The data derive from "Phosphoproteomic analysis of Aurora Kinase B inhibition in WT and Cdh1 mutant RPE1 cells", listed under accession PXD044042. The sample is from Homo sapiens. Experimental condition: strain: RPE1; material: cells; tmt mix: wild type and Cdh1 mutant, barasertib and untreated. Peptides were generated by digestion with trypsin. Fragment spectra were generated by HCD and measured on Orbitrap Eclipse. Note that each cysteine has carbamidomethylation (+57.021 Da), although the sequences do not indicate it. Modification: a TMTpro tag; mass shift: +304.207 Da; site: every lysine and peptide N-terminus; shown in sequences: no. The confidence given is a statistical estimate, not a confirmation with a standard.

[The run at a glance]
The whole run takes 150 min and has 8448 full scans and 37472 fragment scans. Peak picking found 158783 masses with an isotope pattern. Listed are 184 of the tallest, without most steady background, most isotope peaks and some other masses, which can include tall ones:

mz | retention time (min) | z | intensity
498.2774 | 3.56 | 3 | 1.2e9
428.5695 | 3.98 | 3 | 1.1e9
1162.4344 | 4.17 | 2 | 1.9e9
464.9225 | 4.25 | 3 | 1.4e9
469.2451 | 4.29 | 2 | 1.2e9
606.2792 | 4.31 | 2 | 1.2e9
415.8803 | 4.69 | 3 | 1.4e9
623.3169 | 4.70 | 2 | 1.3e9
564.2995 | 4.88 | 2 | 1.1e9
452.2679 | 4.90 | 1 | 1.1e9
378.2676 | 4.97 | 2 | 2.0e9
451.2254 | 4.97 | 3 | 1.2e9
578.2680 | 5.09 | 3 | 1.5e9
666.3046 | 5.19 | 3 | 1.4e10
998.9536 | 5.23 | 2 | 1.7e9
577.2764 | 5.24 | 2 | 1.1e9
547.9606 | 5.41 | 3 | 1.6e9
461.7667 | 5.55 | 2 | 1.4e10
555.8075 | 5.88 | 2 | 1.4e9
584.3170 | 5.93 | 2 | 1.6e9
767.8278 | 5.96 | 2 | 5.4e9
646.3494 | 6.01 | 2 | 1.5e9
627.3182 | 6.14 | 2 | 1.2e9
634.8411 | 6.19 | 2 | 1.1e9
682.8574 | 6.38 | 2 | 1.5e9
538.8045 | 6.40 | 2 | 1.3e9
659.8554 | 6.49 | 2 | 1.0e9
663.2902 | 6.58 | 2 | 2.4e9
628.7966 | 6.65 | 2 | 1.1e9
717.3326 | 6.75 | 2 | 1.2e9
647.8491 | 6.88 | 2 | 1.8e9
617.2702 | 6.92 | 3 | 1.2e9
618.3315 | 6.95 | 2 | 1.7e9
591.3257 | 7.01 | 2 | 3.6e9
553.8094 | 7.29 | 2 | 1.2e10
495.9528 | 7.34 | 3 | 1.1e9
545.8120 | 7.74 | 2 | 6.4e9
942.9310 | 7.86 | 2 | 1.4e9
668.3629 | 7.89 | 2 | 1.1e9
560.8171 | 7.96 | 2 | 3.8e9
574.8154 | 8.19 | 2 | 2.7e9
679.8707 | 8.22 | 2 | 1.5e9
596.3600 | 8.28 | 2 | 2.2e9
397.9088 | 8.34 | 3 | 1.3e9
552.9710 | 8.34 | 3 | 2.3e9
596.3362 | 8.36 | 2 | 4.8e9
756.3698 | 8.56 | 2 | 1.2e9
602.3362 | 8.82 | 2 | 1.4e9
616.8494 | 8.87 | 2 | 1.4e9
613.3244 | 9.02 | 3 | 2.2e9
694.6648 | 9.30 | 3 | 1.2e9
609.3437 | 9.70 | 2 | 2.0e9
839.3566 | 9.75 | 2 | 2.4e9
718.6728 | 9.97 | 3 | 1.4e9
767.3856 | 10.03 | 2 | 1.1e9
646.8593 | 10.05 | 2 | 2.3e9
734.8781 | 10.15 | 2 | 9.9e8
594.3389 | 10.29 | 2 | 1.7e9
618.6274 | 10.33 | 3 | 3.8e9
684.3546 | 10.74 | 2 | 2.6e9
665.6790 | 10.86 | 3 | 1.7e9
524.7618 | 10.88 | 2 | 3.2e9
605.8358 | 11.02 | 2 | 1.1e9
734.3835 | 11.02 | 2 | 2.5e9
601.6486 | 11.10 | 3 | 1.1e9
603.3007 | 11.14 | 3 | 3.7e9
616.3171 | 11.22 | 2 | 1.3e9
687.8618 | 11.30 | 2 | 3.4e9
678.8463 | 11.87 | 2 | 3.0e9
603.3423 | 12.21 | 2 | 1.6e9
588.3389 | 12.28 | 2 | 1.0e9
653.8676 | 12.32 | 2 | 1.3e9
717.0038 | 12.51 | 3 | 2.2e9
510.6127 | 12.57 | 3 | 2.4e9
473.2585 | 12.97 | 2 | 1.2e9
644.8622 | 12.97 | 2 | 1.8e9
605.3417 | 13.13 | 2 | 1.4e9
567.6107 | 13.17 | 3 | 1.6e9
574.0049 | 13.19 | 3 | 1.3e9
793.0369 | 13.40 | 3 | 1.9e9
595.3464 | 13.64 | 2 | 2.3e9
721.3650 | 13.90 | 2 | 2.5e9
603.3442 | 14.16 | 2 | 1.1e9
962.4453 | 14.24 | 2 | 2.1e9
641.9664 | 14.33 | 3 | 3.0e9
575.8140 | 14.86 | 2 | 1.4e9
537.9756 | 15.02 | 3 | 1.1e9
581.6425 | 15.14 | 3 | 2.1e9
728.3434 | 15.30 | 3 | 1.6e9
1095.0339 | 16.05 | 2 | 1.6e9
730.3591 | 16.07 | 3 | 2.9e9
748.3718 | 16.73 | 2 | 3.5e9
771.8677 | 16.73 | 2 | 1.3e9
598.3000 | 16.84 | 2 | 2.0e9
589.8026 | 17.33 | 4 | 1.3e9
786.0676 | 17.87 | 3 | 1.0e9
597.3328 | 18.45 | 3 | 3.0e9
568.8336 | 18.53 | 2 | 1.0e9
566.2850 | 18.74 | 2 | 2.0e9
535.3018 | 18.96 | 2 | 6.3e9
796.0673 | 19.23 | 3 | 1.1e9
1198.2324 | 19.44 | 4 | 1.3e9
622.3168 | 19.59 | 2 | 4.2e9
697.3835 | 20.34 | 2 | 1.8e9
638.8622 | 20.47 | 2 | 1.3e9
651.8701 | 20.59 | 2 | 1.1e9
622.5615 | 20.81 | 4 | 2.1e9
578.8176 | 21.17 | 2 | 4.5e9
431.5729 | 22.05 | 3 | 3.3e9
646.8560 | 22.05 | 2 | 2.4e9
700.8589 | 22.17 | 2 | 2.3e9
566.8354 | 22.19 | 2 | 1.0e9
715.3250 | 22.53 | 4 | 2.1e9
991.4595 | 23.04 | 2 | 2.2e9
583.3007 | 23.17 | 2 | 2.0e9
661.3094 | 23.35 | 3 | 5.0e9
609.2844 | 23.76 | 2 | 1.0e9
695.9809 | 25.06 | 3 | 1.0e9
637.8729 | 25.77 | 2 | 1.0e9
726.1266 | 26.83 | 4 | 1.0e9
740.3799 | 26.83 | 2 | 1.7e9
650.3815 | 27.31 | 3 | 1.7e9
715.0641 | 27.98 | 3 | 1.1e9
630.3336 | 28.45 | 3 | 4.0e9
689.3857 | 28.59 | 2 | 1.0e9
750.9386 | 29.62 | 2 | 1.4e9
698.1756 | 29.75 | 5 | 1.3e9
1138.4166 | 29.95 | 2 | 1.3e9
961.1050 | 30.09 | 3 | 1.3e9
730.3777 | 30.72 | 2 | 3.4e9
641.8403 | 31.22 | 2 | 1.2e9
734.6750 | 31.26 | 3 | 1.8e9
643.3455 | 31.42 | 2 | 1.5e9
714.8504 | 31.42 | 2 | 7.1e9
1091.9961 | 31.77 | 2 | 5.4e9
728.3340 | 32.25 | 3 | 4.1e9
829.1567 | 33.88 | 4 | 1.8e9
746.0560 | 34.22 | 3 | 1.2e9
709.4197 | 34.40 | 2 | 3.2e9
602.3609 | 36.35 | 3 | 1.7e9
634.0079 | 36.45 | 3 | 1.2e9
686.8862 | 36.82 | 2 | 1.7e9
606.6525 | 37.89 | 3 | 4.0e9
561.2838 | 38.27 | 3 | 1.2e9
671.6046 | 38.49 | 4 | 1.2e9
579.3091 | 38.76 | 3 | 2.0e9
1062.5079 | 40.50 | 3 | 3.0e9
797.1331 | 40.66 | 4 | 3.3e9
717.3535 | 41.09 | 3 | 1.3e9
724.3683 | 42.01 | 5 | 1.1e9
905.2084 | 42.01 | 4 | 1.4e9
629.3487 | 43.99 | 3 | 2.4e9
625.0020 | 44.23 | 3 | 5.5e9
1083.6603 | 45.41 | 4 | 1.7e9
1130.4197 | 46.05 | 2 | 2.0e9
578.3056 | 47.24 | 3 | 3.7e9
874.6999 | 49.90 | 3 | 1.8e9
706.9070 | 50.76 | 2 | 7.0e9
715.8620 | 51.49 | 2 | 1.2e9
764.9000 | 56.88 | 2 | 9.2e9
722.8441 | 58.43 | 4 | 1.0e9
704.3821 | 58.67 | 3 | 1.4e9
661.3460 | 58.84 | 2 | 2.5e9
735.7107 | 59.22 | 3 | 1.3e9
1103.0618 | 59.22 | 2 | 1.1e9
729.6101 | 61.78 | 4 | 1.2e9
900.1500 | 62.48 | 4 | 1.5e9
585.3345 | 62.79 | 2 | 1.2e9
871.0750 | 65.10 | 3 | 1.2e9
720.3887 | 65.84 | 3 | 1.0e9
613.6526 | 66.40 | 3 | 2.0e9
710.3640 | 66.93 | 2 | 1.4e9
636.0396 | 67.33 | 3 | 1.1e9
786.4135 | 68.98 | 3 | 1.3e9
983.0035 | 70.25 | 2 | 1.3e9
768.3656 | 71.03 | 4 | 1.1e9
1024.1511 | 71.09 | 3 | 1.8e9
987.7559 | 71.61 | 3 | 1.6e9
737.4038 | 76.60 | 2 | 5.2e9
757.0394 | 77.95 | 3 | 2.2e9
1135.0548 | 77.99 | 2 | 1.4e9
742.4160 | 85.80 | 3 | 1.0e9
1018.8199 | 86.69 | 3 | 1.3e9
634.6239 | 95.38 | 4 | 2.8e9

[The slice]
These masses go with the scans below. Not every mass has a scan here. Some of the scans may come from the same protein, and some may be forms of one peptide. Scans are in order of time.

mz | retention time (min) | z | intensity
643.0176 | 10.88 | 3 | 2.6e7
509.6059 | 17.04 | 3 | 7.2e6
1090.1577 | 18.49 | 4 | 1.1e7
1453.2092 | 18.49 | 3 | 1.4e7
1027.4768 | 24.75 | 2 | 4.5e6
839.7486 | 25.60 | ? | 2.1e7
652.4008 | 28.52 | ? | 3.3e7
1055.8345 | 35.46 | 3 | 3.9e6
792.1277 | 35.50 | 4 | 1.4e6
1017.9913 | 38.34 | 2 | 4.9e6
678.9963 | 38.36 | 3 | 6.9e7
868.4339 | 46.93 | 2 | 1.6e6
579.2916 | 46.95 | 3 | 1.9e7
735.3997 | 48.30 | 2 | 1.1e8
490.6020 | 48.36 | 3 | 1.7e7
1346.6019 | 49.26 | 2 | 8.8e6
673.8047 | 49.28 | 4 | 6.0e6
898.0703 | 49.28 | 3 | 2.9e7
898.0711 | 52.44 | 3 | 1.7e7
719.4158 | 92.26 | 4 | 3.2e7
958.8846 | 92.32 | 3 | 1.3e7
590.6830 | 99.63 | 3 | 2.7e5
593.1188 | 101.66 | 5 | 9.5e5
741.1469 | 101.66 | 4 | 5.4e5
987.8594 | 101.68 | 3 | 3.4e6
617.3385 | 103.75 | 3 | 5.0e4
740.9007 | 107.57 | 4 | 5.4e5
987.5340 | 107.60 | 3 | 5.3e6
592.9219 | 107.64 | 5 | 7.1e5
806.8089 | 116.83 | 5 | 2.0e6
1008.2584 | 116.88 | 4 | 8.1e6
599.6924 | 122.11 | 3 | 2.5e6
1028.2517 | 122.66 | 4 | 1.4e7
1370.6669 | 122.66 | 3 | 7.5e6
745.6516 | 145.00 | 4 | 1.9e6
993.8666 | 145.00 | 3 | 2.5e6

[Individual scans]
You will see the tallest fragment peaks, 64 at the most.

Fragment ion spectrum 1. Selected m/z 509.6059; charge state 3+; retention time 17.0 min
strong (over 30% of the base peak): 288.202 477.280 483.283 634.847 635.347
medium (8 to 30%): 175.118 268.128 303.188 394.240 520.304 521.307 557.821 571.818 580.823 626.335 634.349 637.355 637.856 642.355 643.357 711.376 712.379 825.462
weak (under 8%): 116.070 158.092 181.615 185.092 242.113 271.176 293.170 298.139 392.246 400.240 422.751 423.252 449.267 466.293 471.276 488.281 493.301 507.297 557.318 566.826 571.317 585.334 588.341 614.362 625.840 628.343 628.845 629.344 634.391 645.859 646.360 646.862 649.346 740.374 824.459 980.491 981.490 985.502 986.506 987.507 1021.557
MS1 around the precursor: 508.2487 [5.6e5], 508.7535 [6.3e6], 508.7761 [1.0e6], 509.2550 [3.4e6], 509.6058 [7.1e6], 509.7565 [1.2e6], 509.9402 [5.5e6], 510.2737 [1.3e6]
Proposed peptide: SGRLS(ph)GPAELR
P(correct): 99%
Fragment annotation: 288.202 (y2), 175.118 (y1), 303.188 (b3 2+), 394.240 (b5-H3PO4 2+), 642.355 (y6), 711.376 (y7-H3PO4), 585.334 (y5), 588.341 (b3-NH3), 471.276 (b7-H3PO4 2+), 158.092 (y1-NH3), 571.317 (b9-H3PO4 2+), 271.176 (y2-NH3), 449.267 (b2), 422.751 (b6-H3PO4 2+), 824.459 (y8-H3PO4), 488.281 (y4), 392.246 (b1), 293.170 (y5 2+), 298.139 (PAE internal)

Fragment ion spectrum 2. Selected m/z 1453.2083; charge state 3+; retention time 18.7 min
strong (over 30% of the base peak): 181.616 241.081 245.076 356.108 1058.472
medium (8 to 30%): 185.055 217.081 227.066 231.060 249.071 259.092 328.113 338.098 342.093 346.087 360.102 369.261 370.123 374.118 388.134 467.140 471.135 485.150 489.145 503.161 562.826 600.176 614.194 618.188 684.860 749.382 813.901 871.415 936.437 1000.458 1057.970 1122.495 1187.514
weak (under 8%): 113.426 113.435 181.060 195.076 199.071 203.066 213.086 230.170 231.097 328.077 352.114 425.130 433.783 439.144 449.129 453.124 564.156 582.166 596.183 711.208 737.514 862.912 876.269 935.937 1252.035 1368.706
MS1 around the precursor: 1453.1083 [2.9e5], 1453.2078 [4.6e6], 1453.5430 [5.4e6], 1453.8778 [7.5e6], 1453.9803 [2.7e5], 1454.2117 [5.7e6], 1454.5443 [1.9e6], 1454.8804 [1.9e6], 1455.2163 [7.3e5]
Proposed peptide: KEEEEDEEDEEDEEEEEDEEDEDEEEDDDD
P(correct): 90%
Fragment annotation: 356.108 (EED-H2O internal), 1058.472 (b12 2+ isotope), 374.118 (EED internal), 871.415 (b9 2+), 684.860 (b6 2+), 1057.970 (b12 2+), 231.060 (y2-H2O), 489.145 (DEED internal), 813.901 (b8 2+), 342.093 (DED-H2O internal), 749.382 (b7 2+), 370.123 (EEE-H2O internal), 562.826 (b4 2+), 936.437 (b10 2+ isotope), 503.161 (EEED internal), 360.102 (DED internal), 249.071 (y2), 346.087 (y3-H2O), 369.261 (b1 2+), 388.134 (EEE internal), 1122.495 (b13 2+), 1000.458 (b11 2+), 737.514 (b1), 1368.706 (b6), 433.783 (b2 2+), 935.937 (b10 2+)

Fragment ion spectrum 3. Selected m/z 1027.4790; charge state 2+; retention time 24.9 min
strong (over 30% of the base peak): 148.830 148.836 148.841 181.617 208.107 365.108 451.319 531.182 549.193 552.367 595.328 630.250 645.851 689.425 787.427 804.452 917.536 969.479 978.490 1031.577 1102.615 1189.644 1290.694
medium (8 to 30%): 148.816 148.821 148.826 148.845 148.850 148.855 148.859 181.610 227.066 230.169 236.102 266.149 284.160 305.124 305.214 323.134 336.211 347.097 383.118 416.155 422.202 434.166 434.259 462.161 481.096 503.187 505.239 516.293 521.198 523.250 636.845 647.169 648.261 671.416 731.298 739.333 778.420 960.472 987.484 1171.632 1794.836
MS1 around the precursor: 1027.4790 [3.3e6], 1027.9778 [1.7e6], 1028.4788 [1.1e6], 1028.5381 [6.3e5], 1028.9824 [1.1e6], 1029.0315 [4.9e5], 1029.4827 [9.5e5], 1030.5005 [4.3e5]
Proposed peptide: none found

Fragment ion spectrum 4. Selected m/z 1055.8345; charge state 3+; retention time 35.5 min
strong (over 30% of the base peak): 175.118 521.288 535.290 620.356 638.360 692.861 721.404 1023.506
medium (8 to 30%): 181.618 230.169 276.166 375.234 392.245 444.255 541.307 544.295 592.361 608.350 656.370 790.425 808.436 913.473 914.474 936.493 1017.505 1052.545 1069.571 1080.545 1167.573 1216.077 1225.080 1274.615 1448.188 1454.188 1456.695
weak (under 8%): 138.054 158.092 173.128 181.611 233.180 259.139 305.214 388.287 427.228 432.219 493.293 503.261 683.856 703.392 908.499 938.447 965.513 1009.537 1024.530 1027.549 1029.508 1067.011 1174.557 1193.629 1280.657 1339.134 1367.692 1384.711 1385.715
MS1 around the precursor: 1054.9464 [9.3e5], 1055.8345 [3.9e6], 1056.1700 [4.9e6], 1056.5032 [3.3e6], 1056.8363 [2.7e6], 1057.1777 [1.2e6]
Proposed peptide: SEVTSQSGLSNSSDSLDSSTRPPS(ph)VTR
P(correct): 90%
Fragment annotation: 535.290 (y10-H3PO4 2+), 638.360 (y6-H3PO4), 692.861 (y13-H3PO4 2+), 620.356 (b3), 521.288 (b2), 175.118 (y1), 721.404 (b4), 1069.571 (y10-H3PO4), 392.245 (b1), 1052.545 (a8), 1080.545 (b8), 444.255 (y4-H3PO4), 808.436 (b5), 936.493 (b6), 375.234 (y3), 592.361 (a3), 541.307 (y5-H3PO4), 276.166 (y2), 790.425 (b5-H2O), 1385.715 (y13-H3PO4 isotope), 305.214 (whole tag), 703.392 (b4-H2O), 493.293 (a2), 1384.711 (y13-H3PO4), 908.499 (a6), 1193.629 (b9), 1280.657 (b10), 259.139 (y2-NH3), 158.092 (y1-NH3), 432.219 (SSTR internal)

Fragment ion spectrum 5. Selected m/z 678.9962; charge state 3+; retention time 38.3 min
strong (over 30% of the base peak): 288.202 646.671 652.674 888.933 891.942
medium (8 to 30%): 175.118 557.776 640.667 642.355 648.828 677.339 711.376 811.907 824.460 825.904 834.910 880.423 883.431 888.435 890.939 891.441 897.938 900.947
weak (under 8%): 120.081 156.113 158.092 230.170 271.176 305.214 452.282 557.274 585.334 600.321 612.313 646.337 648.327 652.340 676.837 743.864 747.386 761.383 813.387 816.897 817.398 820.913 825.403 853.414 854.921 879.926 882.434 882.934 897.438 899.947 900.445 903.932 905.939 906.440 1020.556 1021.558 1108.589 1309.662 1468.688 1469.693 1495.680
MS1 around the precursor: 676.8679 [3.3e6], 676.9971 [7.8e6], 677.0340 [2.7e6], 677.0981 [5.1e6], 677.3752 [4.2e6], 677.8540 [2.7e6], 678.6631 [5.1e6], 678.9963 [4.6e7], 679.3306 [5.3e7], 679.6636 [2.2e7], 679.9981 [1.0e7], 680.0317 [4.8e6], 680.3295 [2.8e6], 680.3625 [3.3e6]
Compared with scan 1, the neutral mass is about 508.17 Da heavier. Shared peaks include that scan's y1, y2, y5 and y6. Shifted by that mass, divided by the ion's charge: scan 1's b3 2+ to 557.274 (b7 2+ here).
Proposed peptide: FCSNSGRLS(ph)GPAELR
P(correct): 99%
Fragment annotation: 288.202 (y2), 175.118 (y1), 642.355 (y6), 824.460 (y8-H3PO4), 557.776 (b7 2+ isotope), 711.376 (y7-H3PO4), 648.828 (b9-H3PO4 2+ isotope), 557.274 (b7 2+), 648.327 (b9-H3PO4 2+), 585.334 (y5), 825.403 (b13-H3PO4 2+), 452.282 (b1), 271.176 (y2-NH3), 158.092 (y1-NH3), 646.337 (precursor-H3PO4 3+), 676.837 (b10-H3PO4 2+), 612.313 (b2), 120.081 (immonium F), 305.214 (whole tag), 813.387 (b4)

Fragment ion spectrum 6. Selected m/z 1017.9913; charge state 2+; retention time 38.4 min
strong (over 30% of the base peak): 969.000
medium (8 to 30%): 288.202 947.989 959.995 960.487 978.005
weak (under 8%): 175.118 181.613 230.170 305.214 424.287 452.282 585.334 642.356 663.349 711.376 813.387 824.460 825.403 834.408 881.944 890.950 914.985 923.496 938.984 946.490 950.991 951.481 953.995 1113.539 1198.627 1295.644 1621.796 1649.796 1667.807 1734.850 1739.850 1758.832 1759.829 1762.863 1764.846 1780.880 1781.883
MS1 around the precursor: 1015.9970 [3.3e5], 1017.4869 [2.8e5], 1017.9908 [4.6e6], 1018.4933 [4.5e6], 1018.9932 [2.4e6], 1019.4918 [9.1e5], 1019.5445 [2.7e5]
The same neutral mass as scan 5, in a different charge state and at about the same time. The peaks in common include scan 5's b1, b4, y1, y2, y5 and y6.
Proposed peptide: FCSNSGRLS(ph)GPAELR
P(correct): 99%
Fragment annotation: 969.000 (precursor-H3PO4 2+), 288.202 (y2), 642.356 (y6), 175.118 (y1), 1295.644 (b9-H3PO4), 1649.796 (b13-H3PO4), 452.282 (b1), 1113.539 (b7), 711.376 (y7-H3PO4), 824.460 (y8-H3PO4), 825.403 (b13-H3PO4 2+), 585.334 (y5), 424.287 (a1), 813.387 (b4), 305.214 (whole tag), 881.944 (b14-H3PO4 2+), 663.349 (y13-H3PO4 2+)

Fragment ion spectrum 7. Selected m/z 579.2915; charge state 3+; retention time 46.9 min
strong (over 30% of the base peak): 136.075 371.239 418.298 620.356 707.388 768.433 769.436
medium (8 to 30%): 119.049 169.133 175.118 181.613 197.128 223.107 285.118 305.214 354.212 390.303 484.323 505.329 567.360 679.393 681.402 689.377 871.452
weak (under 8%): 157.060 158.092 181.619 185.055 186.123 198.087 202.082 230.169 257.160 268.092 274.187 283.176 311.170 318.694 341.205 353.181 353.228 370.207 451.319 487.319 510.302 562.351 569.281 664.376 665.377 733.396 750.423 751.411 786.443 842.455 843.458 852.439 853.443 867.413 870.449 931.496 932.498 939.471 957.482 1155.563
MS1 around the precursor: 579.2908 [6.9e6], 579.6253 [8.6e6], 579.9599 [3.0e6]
Proposed peptide: LSDSYSNT(ph)LPVR
P(correct): 99%
Fragment annotation: 136.075 (immonium Y), 371.239 (y3), 620.356 (b3), 707.388 (b4), 768.433 (y7-H3PO4), 418.298 (b1), 175.118 (y1), 681.402 (y6-H3PO4), 567.360 (y5-H3PO4), 689.377 (b4-H2O), 354.212 (y3-NH3), 484.323 (y4), 505.329 (b2), 305.214 (whole tag), 679.393 (a4), 169.133 (PV-CO internal), 197.128 (PV internal), 390.303 (a1), 487.319 (b2-H2O), 843.458 (a5 isotope), 842.455 (a5), 870.449 (b5), 274.187 (y2), 202.082 (SN internal), 341.205 (y6-H3PO4 2+), 852.439 (b5-H2O), 186.123 (y3 2+), 939.471 (b6-H2O), 957.482 (b6), 257.160 (y2-NH3), 931.496 (y8-H3PO4), 158.092 (y1-NH3), 353.228 (y3-H2O)

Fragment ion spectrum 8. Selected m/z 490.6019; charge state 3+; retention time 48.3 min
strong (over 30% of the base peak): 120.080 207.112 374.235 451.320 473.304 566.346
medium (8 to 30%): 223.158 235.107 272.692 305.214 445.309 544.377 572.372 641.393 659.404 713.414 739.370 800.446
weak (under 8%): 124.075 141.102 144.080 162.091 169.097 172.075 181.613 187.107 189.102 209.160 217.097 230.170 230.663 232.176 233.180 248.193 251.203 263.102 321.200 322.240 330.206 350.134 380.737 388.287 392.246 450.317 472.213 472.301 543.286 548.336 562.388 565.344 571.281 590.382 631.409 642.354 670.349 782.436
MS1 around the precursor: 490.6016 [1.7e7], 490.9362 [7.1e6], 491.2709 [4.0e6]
Proposed peptide: S(ph)VVSFDK
P(correct): 99%
Fragment annotation: 473.304 (b2-H3PO4), 566.346 (y2), 207.112 (SF-CO internal), 120.080 (immonium F), 451.320 (y1), 572.372 (b3-H3PO4), 305.214 (whole tag), 659.404 (b4-H3PO4), 800.446 (y4), 713.414 (y3), 235.107 (SF internal), 739.370 (b4-H2O), 670.349 (b3), 642.354 (a3), 263.102 (FD internal), 217.097 (SF-H2O internal), 548.336 (y2-H2O), 187.107 (VS internal), 350.134 (SFD internal), 472.213 (b1), 571.281 (b2), 169.097 (VS-H2O internal), 782.436 (y4-H2O), 543.286 (a2)

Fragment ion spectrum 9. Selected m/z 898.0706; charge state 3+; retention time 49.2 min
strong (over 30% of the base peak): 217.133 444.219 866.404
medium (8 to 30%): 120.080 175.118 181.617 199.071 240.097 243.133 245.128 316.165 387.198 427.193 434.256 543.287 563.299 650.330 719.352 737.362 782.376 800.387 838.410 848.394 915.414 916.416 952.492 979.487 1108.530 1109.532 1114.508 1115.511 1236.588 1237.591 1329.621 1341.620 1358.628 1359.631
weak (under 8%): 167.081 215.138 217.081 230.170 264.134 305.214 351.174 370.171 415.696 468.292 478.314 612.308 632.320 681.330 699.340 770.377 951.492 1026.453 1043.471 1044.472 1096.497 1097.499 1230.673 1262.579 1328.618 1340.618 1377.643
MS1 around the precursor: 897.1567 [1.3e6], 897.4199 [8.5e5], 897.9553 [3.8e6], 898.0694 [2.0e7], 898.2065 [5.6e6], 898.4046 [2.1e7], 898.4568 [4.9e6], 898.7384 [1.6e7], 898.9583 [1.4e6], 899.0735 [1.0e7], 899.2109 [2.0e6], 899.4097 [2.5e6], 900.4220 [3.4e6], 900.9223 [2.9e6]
Proposed peptide: EESSELEQPFAQDTSS(ph)VGPDR
P(correct): 85%
Not ruled out: EESSELEQPFAQDTS(ph)SVGPDR - 15%
The fragments leave the site open.
Fragment annotation under the best match: 866.404 (b5), 444.219 (y4), 217.133 (PF-CO internal), 1109.532 (b7 isotope), 979.487 (b6), 175.118 (y1), 1108.530 (b7), 737.362 (b4), 434.256 (b1), 650.330 (b3), 563.299 (b2), 245.128 (PF internal), 719.352 (b4-H2O), 800.387 (y8-H3PO4), 1237.591 (b8 isotope), 838.410 (a5), 1358.628 (y13-H3PO4), 543.287 (y5), 1115.511 (y11-H3PO4 isotope), 1236.588 (b8), 1114.508 (y11-H3PO4), 848.394 (b5-H2O), 316.165 (PFA internal), 120.080 (immonium F), 915.414 (y9-H3PO4), 243.133 (EL internal), 427.193 (y4-NH3), 387.198 (y3), 199.071 (ES-H2O internal), 952.492 (a6 isotope), 699.340 (y7-H3PO4), 612.308 (y6-H3PO4), 951.492 (a6), 1044.472 (y10-H3PO4 isotope), 305.214 (whole tag), 632.320 (b3-H2O), 370.171 (y3-NH3), 1043.471 (y10-H3PO4), 215.138 (EL-CO internal), 217.081 (ES internal)

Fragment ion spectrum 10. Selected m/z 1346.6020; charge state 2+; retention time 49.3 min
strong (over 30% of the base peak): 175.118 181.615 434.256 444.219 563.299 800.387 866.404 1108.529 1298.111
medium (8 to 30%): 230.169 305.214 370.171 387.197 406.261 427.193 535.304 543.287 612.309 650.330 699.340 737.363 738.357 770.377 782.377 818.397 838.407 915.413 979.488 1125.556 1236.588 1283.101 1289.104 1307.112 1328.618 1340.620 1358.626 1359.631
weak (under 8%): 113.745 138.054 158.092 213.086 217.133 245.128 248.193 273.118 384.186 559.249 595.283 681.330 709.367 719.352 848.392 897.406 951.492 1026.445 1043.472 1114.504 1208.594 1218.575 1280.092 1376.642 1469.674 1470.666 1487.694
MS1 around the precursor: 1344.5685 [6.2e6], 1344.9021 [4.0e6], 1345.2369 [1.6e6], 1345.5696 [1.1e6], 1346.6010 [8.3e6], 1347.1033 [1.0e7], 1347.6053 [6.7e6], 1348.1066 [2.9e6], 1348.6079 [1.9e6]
Same neutral mass as scan 9, at another charge and at about the same time. Recurring here: that scan's b5, b6, b7, b8, y1, y3, y4 and y5.
Proposed peptide: EESSELEQPFAQDTSS(ph)VGPDR
P(correct): 90%
Not ruled out: EESSELEQPFAQDTS(ph)SVGPDR - 10%
The fragments leave the site open.
Fragment annotation under the best match: 866.404 (b5), 175.118 (y1), 444.219 (y4), 434.256 (b1), 1108.529 (b7), 800.387 (y8-H3PO4), 563.299 (b2), 1236.588 (b8), 979.488 (b6), 1359.631 (y13-H3PO4 isotope), 543.287 (y5), 1358.626 (y13-H3PO4), 650.330 (b3), 370.171 (y3-NH3), 427.193 (y4-NH3), 406.261 (a1), 838.407 (a5), 387.197 (y3), 305.214 (whole tag), 612.309 (y6-H3PO4), 699.340 (y7-H3PO4), 737.363 (b4), 535.304 (a2), 915.413 (y9-H3PO4), 1208.594 (a8), 559.249 (PFAQD internal), 848.392 (b5-H2O), 709.367 (a4), 213.086 (PD internal), 951.492 (a6), 245.128 (PF internal), 217.133 (PF-CO internal), 1218.575 (b8-H2O), 273.118 (y2-NH3), 158.092 (y1-NH3), 719.352 (b4-H2O), 1043.472 (y10-H3PO4), 1114.504 (y11-H3PO4)

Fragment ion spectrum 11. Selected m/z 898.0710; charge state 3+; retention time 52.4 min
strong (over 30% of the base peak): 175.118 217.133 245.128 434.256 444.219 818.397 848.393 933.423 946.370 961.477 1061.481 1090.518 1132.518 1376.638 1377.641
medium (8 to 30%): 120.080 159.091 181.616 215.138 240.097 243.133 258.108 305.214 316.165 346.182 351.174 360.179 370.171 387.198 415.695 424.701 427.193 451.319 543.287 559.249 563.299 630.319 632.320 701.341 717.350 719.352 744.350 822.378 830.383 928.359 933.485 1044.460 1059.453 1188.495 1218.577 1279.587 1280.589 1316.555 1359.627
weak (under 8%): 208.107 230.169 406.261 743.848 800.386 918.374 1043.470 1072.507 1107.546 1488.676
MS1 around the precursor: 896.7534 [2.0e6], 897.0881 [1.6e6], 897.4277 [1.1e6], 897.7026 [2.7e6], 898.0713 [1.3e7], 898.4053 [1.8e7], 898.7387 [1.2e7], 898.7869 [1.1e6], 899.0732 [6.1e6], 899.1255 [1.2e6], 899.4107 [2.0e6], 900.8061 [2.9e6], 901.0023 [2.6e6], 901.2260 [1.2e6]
Same precursor as scan 9, but 3 min later. A modification may sit on another residue here, which would move the fragments between the two sites. Shared peaks include scan 9's b1, b2, y1, y3, y4 and y5.
Proposed peptide: EES(ph)SELEQPFAQDTSSVGPDR
P(correct): 90%
Not ruled out: EESS(ph)ELEQPFAQDTSSVGPDR - 5%
The fragments leave the site open.
Fragment annotation under the best match: 848.393 (b5-H3PO4), 1377.641 (y13 isotope), 444.219 (y4), 818.397 (y8), 217.133 (PF-CO internal), 1376.638 (y13), 946.370 (b5), 1132.518 (y11), 175.118 (y1), 933.423 (y9), 1090.518 (b7-H3PO4), 245.128 (PF internal), 434.256 (b1), 1061.481 (y10), 961.477 (b6-H3PO4), 719.352 (b4-H3PO4), 427.193 (y4-NH3), 1218.577 (b8-H3PO4), 632.320 (b3-H3PO4), 1280.589 (y12 isotope), 240.097 (EQ-H2O internal), 717.350 (y7), 563.299 (b2), 316.165 (PFA internal), 1279.587 (y12), 630.319 (y6), 120.080 (immonium F), 243.133 (EL internal), 543.287 (y5), 1188.495 (b7), 1044.460 (y10-NH3), 1059.453 (b6), 387.198 (y3), 744.350 (y14-H2O 2+ isotope), 370.171 (y3-NH3), 215.138 (EL-CO internal), 305.214 (whole tag), 258.108 (EQ internal), 1316.555 (b8), 559.249 (PFAQD internal), 928.359 (b5-H2O), 918.374 (a5), 1043.470 (y10-H2O), 406.261 (a1), 743.848 (y14-H2O 2+), 800.386 (y8-H2O)

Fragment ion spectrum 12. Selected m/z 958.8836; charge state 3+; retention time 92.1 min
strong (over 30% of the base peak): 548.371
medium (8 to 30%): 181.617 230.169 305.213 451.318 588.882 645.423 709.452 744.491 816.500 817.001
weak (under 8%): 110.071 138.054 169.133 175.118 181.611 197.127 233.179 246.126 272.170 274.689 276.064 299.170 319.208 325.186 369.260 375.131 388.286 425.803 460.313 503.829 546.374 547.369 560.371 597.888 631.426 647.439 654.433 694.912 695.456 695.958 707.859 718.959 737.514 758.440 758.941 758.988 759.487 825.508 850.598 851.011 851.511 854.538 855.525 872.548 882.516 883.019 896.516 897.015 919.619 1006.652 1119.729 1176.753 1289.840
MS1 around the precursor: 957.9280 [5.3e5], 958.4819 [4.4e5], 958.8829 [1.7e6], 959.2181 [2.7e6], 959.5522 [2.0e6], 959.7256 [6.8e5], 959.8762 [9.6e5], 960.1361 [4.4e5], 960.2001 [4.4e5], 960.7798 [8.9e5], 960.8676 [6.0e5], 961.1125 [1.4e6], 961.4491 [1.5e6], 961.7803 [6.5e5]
Proposed peptide: KLS(ph)SIGIQVDCIQPVPK
P(correct): 95%
Fragment annotation: 548.371 (y2), 744.491 (y4), 709.452 (b8-H3PO4 2+), 451.318 (y1), 588.882 (b6-H3PO4 2+), 817.001 (b10-H3PO4 2+ isotope), 305.213 (whole tag), 816.500 (b10-H3PO4 2+), 645.423 (b7-H3PO4 2+), 737.514 (b1), 503.829 (b4-H3PO4 2+), 560.371 (b5-H3PO4 2+), 274.689 (y2 2+), 759.487 (b9-H3PO4 2+ isotope), 647.439 (y3), 855.525 (y5-NH3), 169.133 (PV-CO internal), 758.988 (b9-H3PO4 2+), 460.313 (b3-H3PO4 2+), 276.064 (DC internal), 1289.840 (b7-H3PO4), 758.941 (b8 2+ isotope), 197.127 (PV internal), 758.440 (b8 2+), 896.516 (b11-H3PO4 2+), 325.186 (QPV internal), 1176.753 (b6-H3PO4), 425.803 (b2 2+), 1006.652 (b4-H3PO4), 299.170 (GIQ internal), 850.598 (b2), 1119.729 (b5-H3PO4), 369.260 (b1 2+), 919.619 (b3-H3PO4), 375.131 (VDC internal), 872.548 (y5)

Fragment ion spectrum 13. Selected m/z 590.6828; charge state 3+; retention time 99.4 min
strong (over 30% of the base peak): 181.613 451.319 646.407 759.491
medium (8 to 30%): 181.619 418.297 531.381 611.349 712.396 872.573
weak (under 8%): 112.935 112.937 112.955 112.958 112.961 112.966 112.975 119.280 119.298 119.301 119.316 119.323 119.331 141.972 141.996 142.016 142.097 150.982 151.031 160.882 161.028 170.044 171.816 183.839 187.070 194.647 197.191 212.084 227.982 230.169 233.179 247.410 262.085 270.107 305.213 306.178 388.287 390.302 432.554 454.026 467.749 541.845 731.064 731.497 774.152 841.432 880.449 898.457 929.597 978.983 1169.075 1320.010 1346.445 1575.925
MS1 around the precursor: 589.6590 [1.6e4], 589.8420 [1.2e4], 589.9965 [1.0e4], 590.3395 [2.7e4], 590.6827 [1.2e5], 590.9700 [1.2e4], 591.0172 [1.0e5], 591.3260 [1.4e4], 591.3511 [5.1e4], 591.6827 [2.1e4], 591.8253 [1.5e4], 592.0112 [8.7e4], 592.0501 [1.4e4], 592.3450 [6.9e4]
Proposed peptide: ILDILGETCK
P(correct): 99%
Fragment annotation: 646.407 (b3), 759.491 (b4), 451.319 (y1), 611.349 (y2), 418.297 (b1), 712.396 (y3), 872.573 (b5), 531.381 (b2), 305.213 (whole tag), 898.457 (y5), 306.178 (y2 2+), 390.302 (a1), 731.497 (a4), 929.597 (b6), 880.449 (y5-H2O), 187.070 (GE internal), 841.432 (y4), 262.085 (TC internal)

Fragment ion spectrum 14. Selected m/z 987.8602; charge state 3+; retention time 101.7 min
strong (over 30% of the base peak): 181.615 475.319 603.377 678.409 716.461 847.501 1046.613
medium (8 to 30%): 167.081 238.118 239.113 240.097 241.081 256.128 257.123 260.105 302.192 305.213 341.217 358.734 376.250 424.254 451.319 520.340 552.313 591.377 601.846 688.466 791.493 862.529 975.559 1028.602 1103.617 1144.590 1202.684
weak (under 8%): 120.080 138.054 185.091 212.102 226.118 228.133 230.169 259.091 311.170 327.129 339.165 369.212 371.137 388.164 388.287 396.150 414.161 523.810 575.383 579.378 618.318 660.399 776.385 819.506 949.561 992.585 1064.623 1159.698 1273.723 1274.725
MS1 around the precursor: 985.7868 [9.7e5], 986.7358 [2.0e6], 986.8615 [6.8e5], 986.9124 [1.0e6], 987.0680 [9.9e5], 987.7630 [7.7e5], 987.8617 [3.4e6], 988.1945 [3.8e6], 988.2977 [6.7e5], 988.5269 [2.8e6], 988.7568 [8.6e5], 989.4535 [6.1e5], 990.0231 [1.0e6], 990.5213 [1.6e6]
Proposed peptide: AVQLMQQVASN(deam)GATLPSALSAS(ph)K
P(correct): 90%
Fragment annotation: 716.461 (b4), 603.377 (b3), 1046.613 (y8-H3PO4), 847.501 (b5), 678.409 (y4-H3PO4), 475.319 (b2), 975.559 (b6), 591.377 (y3-H3PO4), 451.319 (y1), 376.250 (b1), 1103.617 (b7), 520.340 (y2-H3PO4), 257.123 (QQ internal), 256.128 (PSA internal), 791.493 (y5-H3PO4), 1202.684 (b8), 238.118 (PSA-H2O internal), 305.213 (whole tag), 260.105 (MQ internal), 167.081 (PS-H2O internal), 862.529 (y6-H3PO4), 341.217 (VQL internal), 688.466 (a4), 1144.590 (y8), 1159.698 (y9-H3PO4), 1274.725 (b9 isotope), 369.212 (LPSA internal), 1273.723 (b9), 523.810 (y8-H3PO4 2+), 949.561 (y7-H3PO4), 388.164 (MQQ internal), 618.318 (y2), 776.385 (y4), 819.506 (a5), 185.091 (PS internal), 575.383 (a3), 228.133 (VQ internal)

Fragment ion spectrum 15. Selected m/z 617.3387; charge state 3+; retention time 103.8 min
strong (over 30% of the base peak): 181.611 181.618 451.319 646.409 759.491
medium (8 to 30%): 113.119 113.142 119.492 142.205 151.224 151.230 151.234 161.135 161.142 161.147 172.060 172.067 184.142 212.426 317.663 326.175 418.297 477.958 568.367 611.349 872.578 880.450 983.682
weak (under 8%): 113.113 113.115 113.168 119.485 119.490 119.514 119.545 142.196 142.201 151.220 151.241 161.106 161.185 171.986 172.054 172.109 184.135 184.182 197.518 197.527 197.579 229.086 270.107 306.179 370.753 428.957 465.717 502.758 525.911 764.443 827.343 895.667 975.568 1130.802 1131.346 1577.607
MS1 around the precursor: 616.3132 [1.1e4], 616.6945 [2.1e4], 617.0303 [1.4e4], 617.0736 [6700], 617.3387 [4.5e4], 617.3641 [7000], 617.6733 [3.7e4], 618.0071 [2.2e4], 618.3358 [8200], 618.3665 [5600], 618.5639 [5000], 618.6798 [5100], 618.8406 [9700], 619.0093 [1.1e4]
Against scan 13, this peptide measures about 79.97 Da heavier. Shared peaks include scan 13's b1, b3, b4, b5, y1, y2 and y2 2+.
Proposed peptide: ILDILGET(ph)CK
P(correct): 99%
Fragment annotation: 646.409 (b3), 451.319 (y1), 759.491 (b4), 611.349 (y2), 872.578 (b5), 418.297 (b1), 880.450 (y5-H3PO4), 306.179 (y2 2+)

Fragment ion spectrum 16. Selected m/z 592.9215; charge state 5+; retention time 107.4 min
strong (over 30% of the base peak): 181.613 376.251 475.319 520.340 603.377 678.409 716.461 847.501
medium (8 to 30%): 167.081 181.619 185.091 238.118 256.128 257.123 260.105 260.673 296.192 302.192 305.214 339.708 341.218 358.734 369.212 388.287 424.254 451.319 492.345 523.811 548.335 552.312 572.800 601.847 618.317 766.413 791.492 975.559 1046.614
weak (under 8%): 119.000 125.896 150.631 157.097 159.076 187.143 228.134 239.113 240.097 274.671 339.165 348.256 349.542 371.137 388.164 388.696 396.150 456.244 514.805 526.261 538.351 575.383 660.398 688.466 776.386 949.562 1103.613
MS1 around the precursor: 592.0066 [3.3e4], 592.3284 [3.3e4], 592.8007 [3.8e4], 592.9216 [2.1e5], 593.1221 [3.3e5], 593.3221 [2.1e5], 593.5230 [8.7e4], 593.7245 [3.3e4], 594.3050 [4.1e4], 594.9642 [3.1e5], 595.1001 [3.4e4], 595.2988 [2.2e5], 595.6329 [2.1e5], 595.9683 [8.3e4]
Relative to scan 14, the neutral mass is about 0.99 Da lighter. The peaks in common include scan 14's b3, b4, b5, b6, b7, y1, y2 and y4.
Proposed peptide: AVQLMQQVASNGATLPSALSAS(ph)K
P(correct): 99%
Fragment annotation: 603.377 (b3), 716.461 (b4), 678.409 (y4-H3PO4), 475.319 (b2), 847.501 (b5), 520.340 (y2-H3PO4), 376.251 (b1), 451.319 (y1), 256.128 (PSA internal), 523.811 (y8-H3PO4 2+), 238.118 (PSA-H2O internal), 260.673 (y2-H3PO4 2+), 296.192 (y3-H3PO4 2+), 618.317 (y2), 791.492 (y5-H3PO4), 167.081 (PS-H2O internal), 975.559 (b6), 260.105 (MQ internal), 257.123 (QQ internal), 305.214 (whole tag), 369.212 (LPSA internal), 185.091 (PS internal), 341.218 (VQL internal), 339.708 (y4-H3PO4 2+), 572.800 (y8 2+), 1046.614 (y8-H3PO4), 776.386 (y4), 157.097 (PS-CO internal), 388.696 (y4 2+), 688.466 (a4), 228.134 (VQ internal), 949.562 (y7-H3PO4), 388.164 (MQQ internal), 159.076 (AS internal), 456.244 (PSALS internal), 1103.613 (b7), 575.383 (a3), 348.256 (a1)

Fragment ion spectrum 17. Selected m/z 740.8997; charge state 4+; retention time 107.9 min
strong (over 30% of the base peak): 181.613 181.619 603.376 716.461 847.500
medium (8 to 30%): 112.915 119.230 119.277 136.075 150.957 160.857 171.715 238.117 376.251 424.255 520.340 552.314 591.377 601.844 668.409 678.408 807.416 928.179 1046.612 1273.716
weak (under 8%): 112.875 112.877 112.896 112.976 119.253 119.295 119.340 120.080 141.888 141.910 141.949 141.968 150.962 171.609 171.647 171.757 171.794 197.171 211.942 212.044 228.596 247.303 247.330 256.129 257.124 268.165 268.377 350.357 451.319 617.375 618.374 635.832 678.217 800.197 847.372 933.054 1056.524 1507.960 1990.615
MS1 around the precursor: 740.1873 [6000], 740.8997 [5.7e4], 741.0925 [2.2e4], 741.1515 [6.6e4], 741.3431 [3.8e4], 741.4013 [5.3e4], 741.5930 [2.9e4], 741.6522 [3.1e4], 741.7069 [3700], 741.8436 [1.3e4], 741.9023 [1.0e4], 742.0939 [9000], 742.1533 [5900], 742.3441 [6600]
Same neutral mass as scan 16, at another charge and at about the same time. The peaks in common include that scan's b1, b3, b4, b5 and y1.
Proposed peptide: AVQLMQQVASNGATLPSALSAS(ph)K
P(correct): 90%
Fragment annotation: 847.500 (b5), 716.461 (b4), 603.376 (b3), 1046.612 (y8-H3PO4), 520.340 (y2-H3PO4), 376.251 (b1), 591.377 (y3-H3PO4), 678.408 (y4-H3PO4), 238.117 (PSA-H2O internal), 1273.716 (b9), 451.319 (y1), 256.129 (PSA internal)

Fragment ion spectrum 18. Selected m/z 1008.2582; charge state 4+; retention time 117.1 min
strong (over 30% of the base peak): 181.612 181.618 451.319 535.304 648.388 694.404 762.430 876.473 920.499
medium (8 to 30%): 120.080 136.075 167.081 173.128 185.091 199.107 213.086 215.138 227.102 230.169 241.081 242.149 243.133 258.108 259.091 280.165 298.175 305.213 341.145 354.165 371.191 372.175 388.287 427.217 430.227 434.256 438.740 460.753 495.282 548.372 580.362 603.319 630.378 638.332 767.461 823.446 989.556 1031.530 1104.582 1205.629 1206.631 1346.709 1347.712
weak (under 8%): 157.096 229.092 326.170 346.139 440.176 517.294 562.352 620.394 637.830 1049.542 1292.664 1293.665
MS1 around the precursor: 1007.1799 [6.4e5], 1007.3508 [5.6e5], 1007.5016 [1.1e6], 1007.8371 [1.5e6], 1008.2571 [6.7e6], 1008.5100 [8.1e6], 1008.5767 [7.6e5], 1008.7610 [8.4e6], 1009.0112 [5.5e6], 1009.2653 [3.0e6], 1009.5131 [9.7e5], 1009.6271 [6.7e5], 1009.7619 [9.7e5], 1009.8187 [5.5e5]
Proposed peptide: ETINNLDTSSSDFTILQEIEEPSLEPENEK
P(correct): 99%
Fragment annotation: 920.499 (y5), 451.319 (y1), 648.388 (b3), 876.473 (b5), 762.430 (b4), 535.304 (b2), 694.404 (y3), 460.753 (y5 2+), 989.556 (b6), 1104.582 (b7), 434.256 (b1), 427.217 (EPSL internal), 371.191 (LQE internal), 227.102 (EP internal), 580.362 (y2), 259.091 (EE internal), 258.108 (QE internal), 241.081 (EE-H2O internal), 199.107 (EP-CO internal), 305.213 (whole tag), 1347.712 (y9 isotope), 242.149 (LQ internal), 280.165 (PSL-H2O internal), 1346.709 (y9), 185.091 (PS internal), 243.133 (EI internal), 823.446 (y4), 354.165 (EIE-H2O internal), 120.080 (immonium F), 1206.631 (b8 isotope), 1205.629 (b8), 298.175 (PSL internal), 167.081 (PS-H2O internal), 215.138 (TI internal), 630.378 (b3-H2O), 341.145 (PEN internal), 372.175 (EIE internal), 1031.530 (y6-H2O), 1049.542 (y6), 517.294 (b2-H2O), 229.092 (NN internal), 157.096 (PS-CO internal), 620.394 (a3), 1293.665 (b9 isotope), 1292.664 (b9), 562.352 (y2-H2O)

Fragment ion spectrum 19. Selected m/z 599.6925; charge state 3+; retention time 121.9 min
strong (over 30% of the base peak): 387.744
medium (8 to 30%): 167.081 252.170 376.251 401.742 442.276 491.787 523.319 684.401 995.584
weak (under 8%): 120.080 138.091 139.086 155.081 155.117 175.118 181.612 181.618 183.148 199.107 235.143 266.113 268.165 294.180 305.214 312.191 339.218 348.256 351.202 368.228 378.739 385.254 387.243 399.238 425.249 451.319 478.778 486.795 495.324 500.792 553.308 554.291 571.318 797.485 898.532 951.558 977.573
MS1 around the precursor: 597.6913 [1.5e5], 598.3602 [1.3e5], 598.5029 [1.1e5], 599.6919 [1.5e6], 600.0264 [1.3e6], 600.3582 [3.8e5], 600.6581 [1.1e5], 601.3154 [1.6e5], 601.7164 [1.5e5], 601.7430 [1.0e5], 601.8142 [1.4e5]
Proposed peptide: AFLS(-h2o)PPTLLEGPLR
P(correct): 85%
Not ruled out: something else - 15%
Fragment annotation: 523.319 (b2), 995.584 (y9), 376.251 (b1), 442.276 (y4), 684.401 (y6), 167.081 (S(-h2o)P internal), 571.318 (y5), 898.532 (y8), 797.485 (y7), 495.324 (a2), 977.573 (y9-H2O), 175.118 (y1), 425.249 (y4-NH3), 120.080 (immonium F), 368.228 (y3-NH3), 348.256 (a1), 139.086 (S(-h2o)P-CO internal), 305.214 (whole tag), 385.254 (y3), 268.165 (GPL internal), 294.180 (PTL-H2O internal), 312.191 (PTL internal), 553.308 (y5-H2O), 155.081 (GP internal), 554.291 (y5-NH3), 199.107 (PT internal)

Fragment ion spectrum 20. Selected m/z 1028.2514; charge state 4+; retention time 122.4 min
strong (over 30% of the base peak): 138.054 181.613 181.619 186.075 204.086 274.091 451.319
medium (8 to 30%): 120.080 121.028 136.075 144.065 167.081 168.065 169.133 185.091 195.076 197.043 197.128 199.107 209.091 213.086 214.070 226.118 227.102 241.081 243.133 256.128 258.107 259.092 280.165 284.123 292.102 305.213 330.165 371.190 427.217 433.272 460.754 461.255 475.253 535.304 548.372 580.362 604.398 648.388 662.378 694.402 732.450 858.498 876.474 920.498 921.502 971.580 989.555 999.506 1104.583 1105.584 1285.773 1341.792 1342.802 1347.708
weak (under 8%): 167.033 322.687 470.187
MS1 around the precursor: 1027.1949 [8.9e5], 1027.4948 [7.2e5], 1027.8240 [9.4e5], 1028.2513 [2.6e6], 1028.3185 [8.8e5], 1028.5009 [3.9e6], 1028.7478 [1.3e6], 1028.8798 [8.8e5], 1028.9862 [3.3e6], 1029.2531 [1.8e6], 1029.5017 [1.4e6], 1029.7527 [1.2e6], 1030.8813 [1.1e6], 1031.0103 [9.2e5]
Proposed peptide: ETINNLDTS(ph)SSDFTILQEIEEPSLEPENEK
P(correct): 25%
Not ruled out: ETINNLDTSS(ph)SDFTILQEIEEPSLEPENEK - 15%; ETINNLDTSSS(ph)DFTILQEIEEPSLEPENEK - 15%; ETINNLDT(ph)SSSDFTILQEIEEPSLEPENEK - 15%; something else - 30%
The fragments leave the site open.
Fragment annotation under the best match: 451.319 (y1), 921.502 (y5 isotope), 920.498 (y5), 120.080 (immonium F), 535.304 (b2), 648.388 (b3), 989.555 (b6), 1105.584 (b7 isotope), 305.213 (whole tag), 876.474 (b5), 694.402 (y3), 1104.583 (b7), 580.362 (y2), 460.754 (y5 2+)

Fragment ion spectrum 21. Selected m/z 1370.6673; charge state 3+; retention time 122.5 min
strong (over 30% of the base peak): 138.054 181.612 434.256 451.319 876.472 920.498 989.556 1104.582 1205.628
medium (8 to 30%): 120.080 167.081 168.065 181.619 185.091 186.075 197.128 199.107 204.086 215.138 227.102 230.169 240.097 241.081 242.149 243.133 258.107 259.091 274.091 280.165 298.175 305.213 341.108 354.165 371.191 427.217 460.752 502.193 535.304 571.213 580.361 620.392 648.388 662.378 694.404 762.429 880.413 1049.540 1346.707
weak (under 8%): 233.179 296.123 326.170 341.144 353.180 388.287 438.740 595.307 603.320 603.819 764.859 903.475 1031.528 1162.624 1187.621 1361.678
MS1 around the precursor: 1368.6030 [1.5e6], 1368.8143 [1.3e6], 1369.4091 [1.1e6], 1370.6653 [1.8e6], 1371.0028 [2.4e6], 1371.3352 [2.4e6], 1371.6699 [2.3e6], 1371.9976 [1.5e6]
Proposed peptide: ETINNLDTSS(ph)SDFTILQEIEEPSLEPENEK
P(correct): 45%
Not ruled out: ETINNLDTS(ph)SSDFTILQEIEEPSLEPENEK - 20%; ETINNLDTSSS(ph)DFTILQEIEEPSLEPENEK - 20%; ETINNLDTSSSDFT(ph)ILQEIEEPSLEPENEK - 10%
The fragments leave the site open.
Fragment annotation under the best match: 920.498 (y5), 451.319 (y1), 1104.582 (b7), 989.556 (b6), 876.472 (b5), 434.256 (b1), 1205.628 (b8), 648.388 (b3), 535.304 (b2), 1346.707 (y9), 762.429 (b4), 694.404 (y3), 242.149 (LQ internal), 371.191 (LQE internal), 305.213 (whole tag), 227.102 (EP internal), 167.081 (PS-H2O internal), 258.107 (QE internal), 185.091 (PS internal), 427.217 (EPSL internal), 243.133 (EI internal), 580.361 (y2), 215.138 (TI internal), 280.165 (PSL-H2O internal), 197.128 (TI-H2O internal), 259.091 (EE internal), 241.081 (EE-H2O internal), 1049.540 (y6), 199.107 (EP-CO internal), 120.080 (immonium F), 240.097 (QE-H2O internal), 620.392 (a3), 460.752 (y5 2+), 298.175 (PSL internal), 903.475 (y5-NH3), 1187.621 (b8-H2O), 353.180 (LQE-H2O internal), 341.144 (PEN internal), 1162.624 (y7), 1031.528 (y6-H2O), 1361.678 (b10-H3PO4)

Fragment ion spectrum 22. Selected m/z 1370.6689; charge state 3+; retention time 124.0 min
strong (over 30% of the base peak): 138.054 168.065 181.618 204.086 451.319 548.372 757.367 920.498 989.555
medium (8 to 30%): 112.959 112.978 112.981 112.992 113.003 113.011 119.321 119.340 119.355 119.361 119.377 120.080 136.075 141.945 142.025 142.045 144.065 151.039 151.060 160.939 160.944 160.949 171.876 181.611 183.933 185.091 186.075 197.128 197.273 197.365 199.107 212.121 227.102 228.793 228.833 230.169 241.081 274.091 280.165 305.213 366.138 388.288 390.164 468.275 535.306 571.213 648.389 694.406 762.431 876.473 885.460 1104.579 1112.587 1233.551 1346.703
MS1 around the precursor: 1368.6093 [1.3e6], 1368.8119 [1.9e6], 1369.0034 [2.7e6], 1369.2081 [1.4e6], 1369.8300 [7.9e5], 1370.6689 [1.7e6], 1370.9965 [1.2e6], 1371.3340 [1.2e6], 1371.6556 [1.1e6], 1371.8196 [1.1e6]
Proposed peptide: ETINNLDTS(ph)SSDFTILQEIEEPSLEPENEK
P(correct): 30%
Not ruled out: ETINNLDT(ph)SSSDFTILQEIEEPSLEPENEK - 20%; ETINNLDTSS(ph)SDFTILQEIEEPSLEPENEK - 20%; ETINNLDTSSS(ph)DFTILQEIEEPSLEPENEK - 15%; something else - 15%
The fragments leave the site open.
Fragment annotation under the best match: 920.498 (y5), 451.319 (y1), 989.555 (b6), 876.473 (b5), 1104.579 (b7), 694.406 (y3), 305.213 (whole tag), 762.431 (b4), 648.389 (b3), 535.306 (b2), 1346.703 (y9), 120.080 (immonium F)

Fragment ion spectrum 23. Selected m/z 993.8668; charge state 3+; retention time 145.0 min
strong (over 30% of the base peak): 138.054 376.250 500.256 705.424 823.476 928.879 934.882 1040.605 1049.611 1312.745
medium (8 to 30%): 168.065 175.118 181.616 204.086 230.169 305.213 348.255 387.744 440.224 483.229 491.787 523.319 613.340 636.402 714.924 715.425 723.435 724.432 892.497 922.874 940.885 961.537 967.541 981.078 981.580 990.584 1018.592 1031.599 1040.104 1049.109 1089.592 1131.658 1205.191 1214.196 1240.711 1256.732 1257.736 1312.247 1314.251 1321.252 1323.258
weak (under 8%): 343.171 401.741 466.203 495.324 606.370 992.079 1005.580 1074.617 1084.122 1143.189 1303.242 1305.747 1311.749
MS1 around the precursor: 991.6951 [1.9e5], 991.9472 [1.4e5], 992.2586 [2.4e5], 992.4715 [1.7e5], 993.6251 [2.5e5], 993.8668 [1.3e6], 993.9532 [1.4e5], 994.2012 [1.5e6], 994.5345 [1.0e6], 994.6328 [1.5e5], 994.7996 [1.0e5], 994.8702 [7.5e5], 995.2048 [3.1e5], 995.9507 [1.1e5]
Compared with scan 19, the neutral mass is about 1182.52 Da heavier. Recurring here: that scan's b1, b2 and y1.
Proposed peptide: AFLS(ph)PPTLLEGPLRLS(ph)PLLPGGGGR
P(correct): 85%
Not ruled out: AFLSPPT(ph)LLEGPLRLS(ph)PLLPGGGGR - 5%
The fragments leave the site open.
Fragment annotation under the best match: 500.256 (y6), 823.476 (y9), 705.424 (b4-H3PO4), 376.250 (b1), 1040.104 (y21-H3PO4 2+), 523.319 (b2), 715.425 (y15-H3PO4 2+ isotope), 714.924 (y15-H3PO4 2+), 483.229 (y6-NH3), 348.255 (a1), 636.402 (b3), 613.340 (y7), 305.213 (whole tag), 175.118 (y1), 892.497 (y10-H3PO4), 1005.580 (y11-H3PO4), 495.324 (a2)

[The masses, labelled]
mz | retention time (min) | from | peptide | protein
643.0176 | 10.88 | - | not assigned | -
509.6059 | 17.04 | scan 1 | SGRLS(ph)GPAELR | MIA2
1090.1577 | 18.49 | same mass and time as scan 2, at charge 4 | KEEEEDEEDEEDEEEEEDEEDEDEEEDDDD | HMGB1
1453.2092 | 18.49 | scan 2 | KEEEEDEEDEEDEEEEEDEEDEDEEEDDDD | HMGB1
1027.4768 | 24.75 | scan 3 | not assigned | -
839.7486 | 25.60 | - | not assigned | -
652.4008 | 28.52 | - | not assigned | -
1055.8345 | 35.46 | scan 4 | SEVTSQSGLSNSSDSLDSSTRPPS(ph)VTR | DLGAP4
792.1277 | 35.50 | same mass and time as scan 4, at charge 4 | SEVTSQSGLSNSSDSLDSSTRPPS(ph)VTR | DLGAP4
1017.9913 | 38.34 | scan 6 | FCSNSGRLS(ph)GPAELR | MIA2
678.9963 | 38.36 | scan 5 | FCSNSGRLS(ph)GPAELR | MIA2
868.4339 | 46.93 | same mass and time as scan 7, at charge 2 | LSDSYSNT(ph)LPVR | BAIAP2
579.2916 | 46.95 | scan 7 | LSDSYSNT(ph)LPVR | BAIAP2
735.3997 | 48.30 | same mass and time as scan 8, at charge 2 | S(ph)VVSFDK | SAFB
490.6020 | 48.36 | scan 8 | S(ph)VVSFDK | SAFB
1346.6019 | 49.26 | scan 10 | EESSELEQPFAQDTSS(ph)VGPDR (site uncertain) | SAFB (or a close relative)
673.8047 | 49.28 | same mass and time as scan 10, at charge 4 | EESSELEQPFAQDTSS(ph)VGPDR (site uncertain) | SAFB (or a close relative)
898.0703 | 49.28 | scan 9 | EESSELEQPFAQDTSS(ph)VGPDR (site uncertain) | SAFB (or a close relative)
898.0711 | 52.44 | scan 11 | EES(ph)SELEQPFAQDTSSVGPDR (site uncertain) | SAFB (or a close relative)
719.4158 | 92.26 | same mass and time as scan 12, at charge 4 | KLS(ph)SIGIQVDCIQPVPK | DLGAP4
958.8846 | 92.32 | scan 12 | KLS(ph)SIGIQVDCIQPVPK | DLGAP4
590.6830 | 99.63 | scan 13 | ILDILGETCK | SAFB (or a close relative)
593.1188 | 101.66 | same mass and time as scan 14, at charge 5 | AVQLMQQVASN(deam)GATLPSALSAS(ph)K | BAIAP2
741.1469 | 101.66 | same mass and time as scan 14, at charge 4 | AVQLMQQVASN(deam)GATLPSALSAS(ph)K | BAIAP2
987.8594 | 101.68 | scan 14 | AVQLMQQVASN(deam)GATLPSALSAS(ph)K | BAIAP2
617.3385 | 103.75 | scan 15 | ILDILGET(ph)CK | SAFB (or a close relative)
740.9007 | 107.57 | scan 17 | AVQLMQQVASNGATLPSALSAS(ph)K | BAIAP2
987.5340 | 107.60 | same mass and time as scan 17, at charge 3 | AVQLMQQVASNGATLPSALSAS(ph)K | BAIAP2
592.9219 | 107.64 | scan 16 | AVQLMQQVASNGATLPSALSAS(ph)K | BAIAP2
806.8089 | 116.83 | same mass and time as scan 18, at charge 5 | ETINNLDTSSSDFTILQEIEEPSLEPENEK | SAFB
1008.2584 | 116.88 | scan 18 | ETINNLDTSSSDFTILQEIEEPSLEPENEK | SAFB
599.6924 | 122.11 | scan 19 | AFLS(-h2o)PPTLLEGPLR | MIA2
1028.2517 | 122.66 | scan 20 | ETINNLDTS(ph)SSDFTILQEIEEPSLEPENEK (only a guess) | SAFB, if the peptide is right
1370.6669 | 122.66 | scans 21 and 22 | ETINNLDTSS(ph)SDFTILQEIEEPSLEPENEK (site uncertain) | SAFB
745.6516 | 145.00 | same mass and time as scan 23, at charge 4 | AFLS(ph)PPTLLEGPLRLS(ph)PLLPGGGGR (site uncertain) | MIA2
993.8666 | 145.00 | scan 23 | AFLS(ph)PPTLLEGPLRLS(ph)PLLPGGGGR (site uncertain) | MIA2

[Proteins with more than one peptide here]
- Scans 1, 5, 6, 19 and 23: 4 peptides of Melanoma inhibitory activity protein 2 (MIA2, Q96PC5). These scans cover residues 1141-1165 and 1235-1249 of its 1412 residues.
- Scans 4 and 12: 2 peptides of Disks large-associated protein 4 (DLGAP4, Q9Y2H0). These scans cover residues 597-623 and 663-679 of its 992 residues.
- Scans 7, 14, 16 and 17: 2 peptides of BAR/IMD domain-containing adapter protein 2 (BAIAP2, Q9UQB8). These scans cover residues 240-262 and 333-344 of its 552 residues.
- Scans 8, 9, 10, 11, 13, 15, 18, 21 and 22: 4 peptides of Scaffold attachment factor B1 (SAFB, Q15424). These scans cover residues 187-226, 232-252 and 601-607 of its 915 residues. 2 of the peptides could also come from a close relative. Scan 20 may belong here too.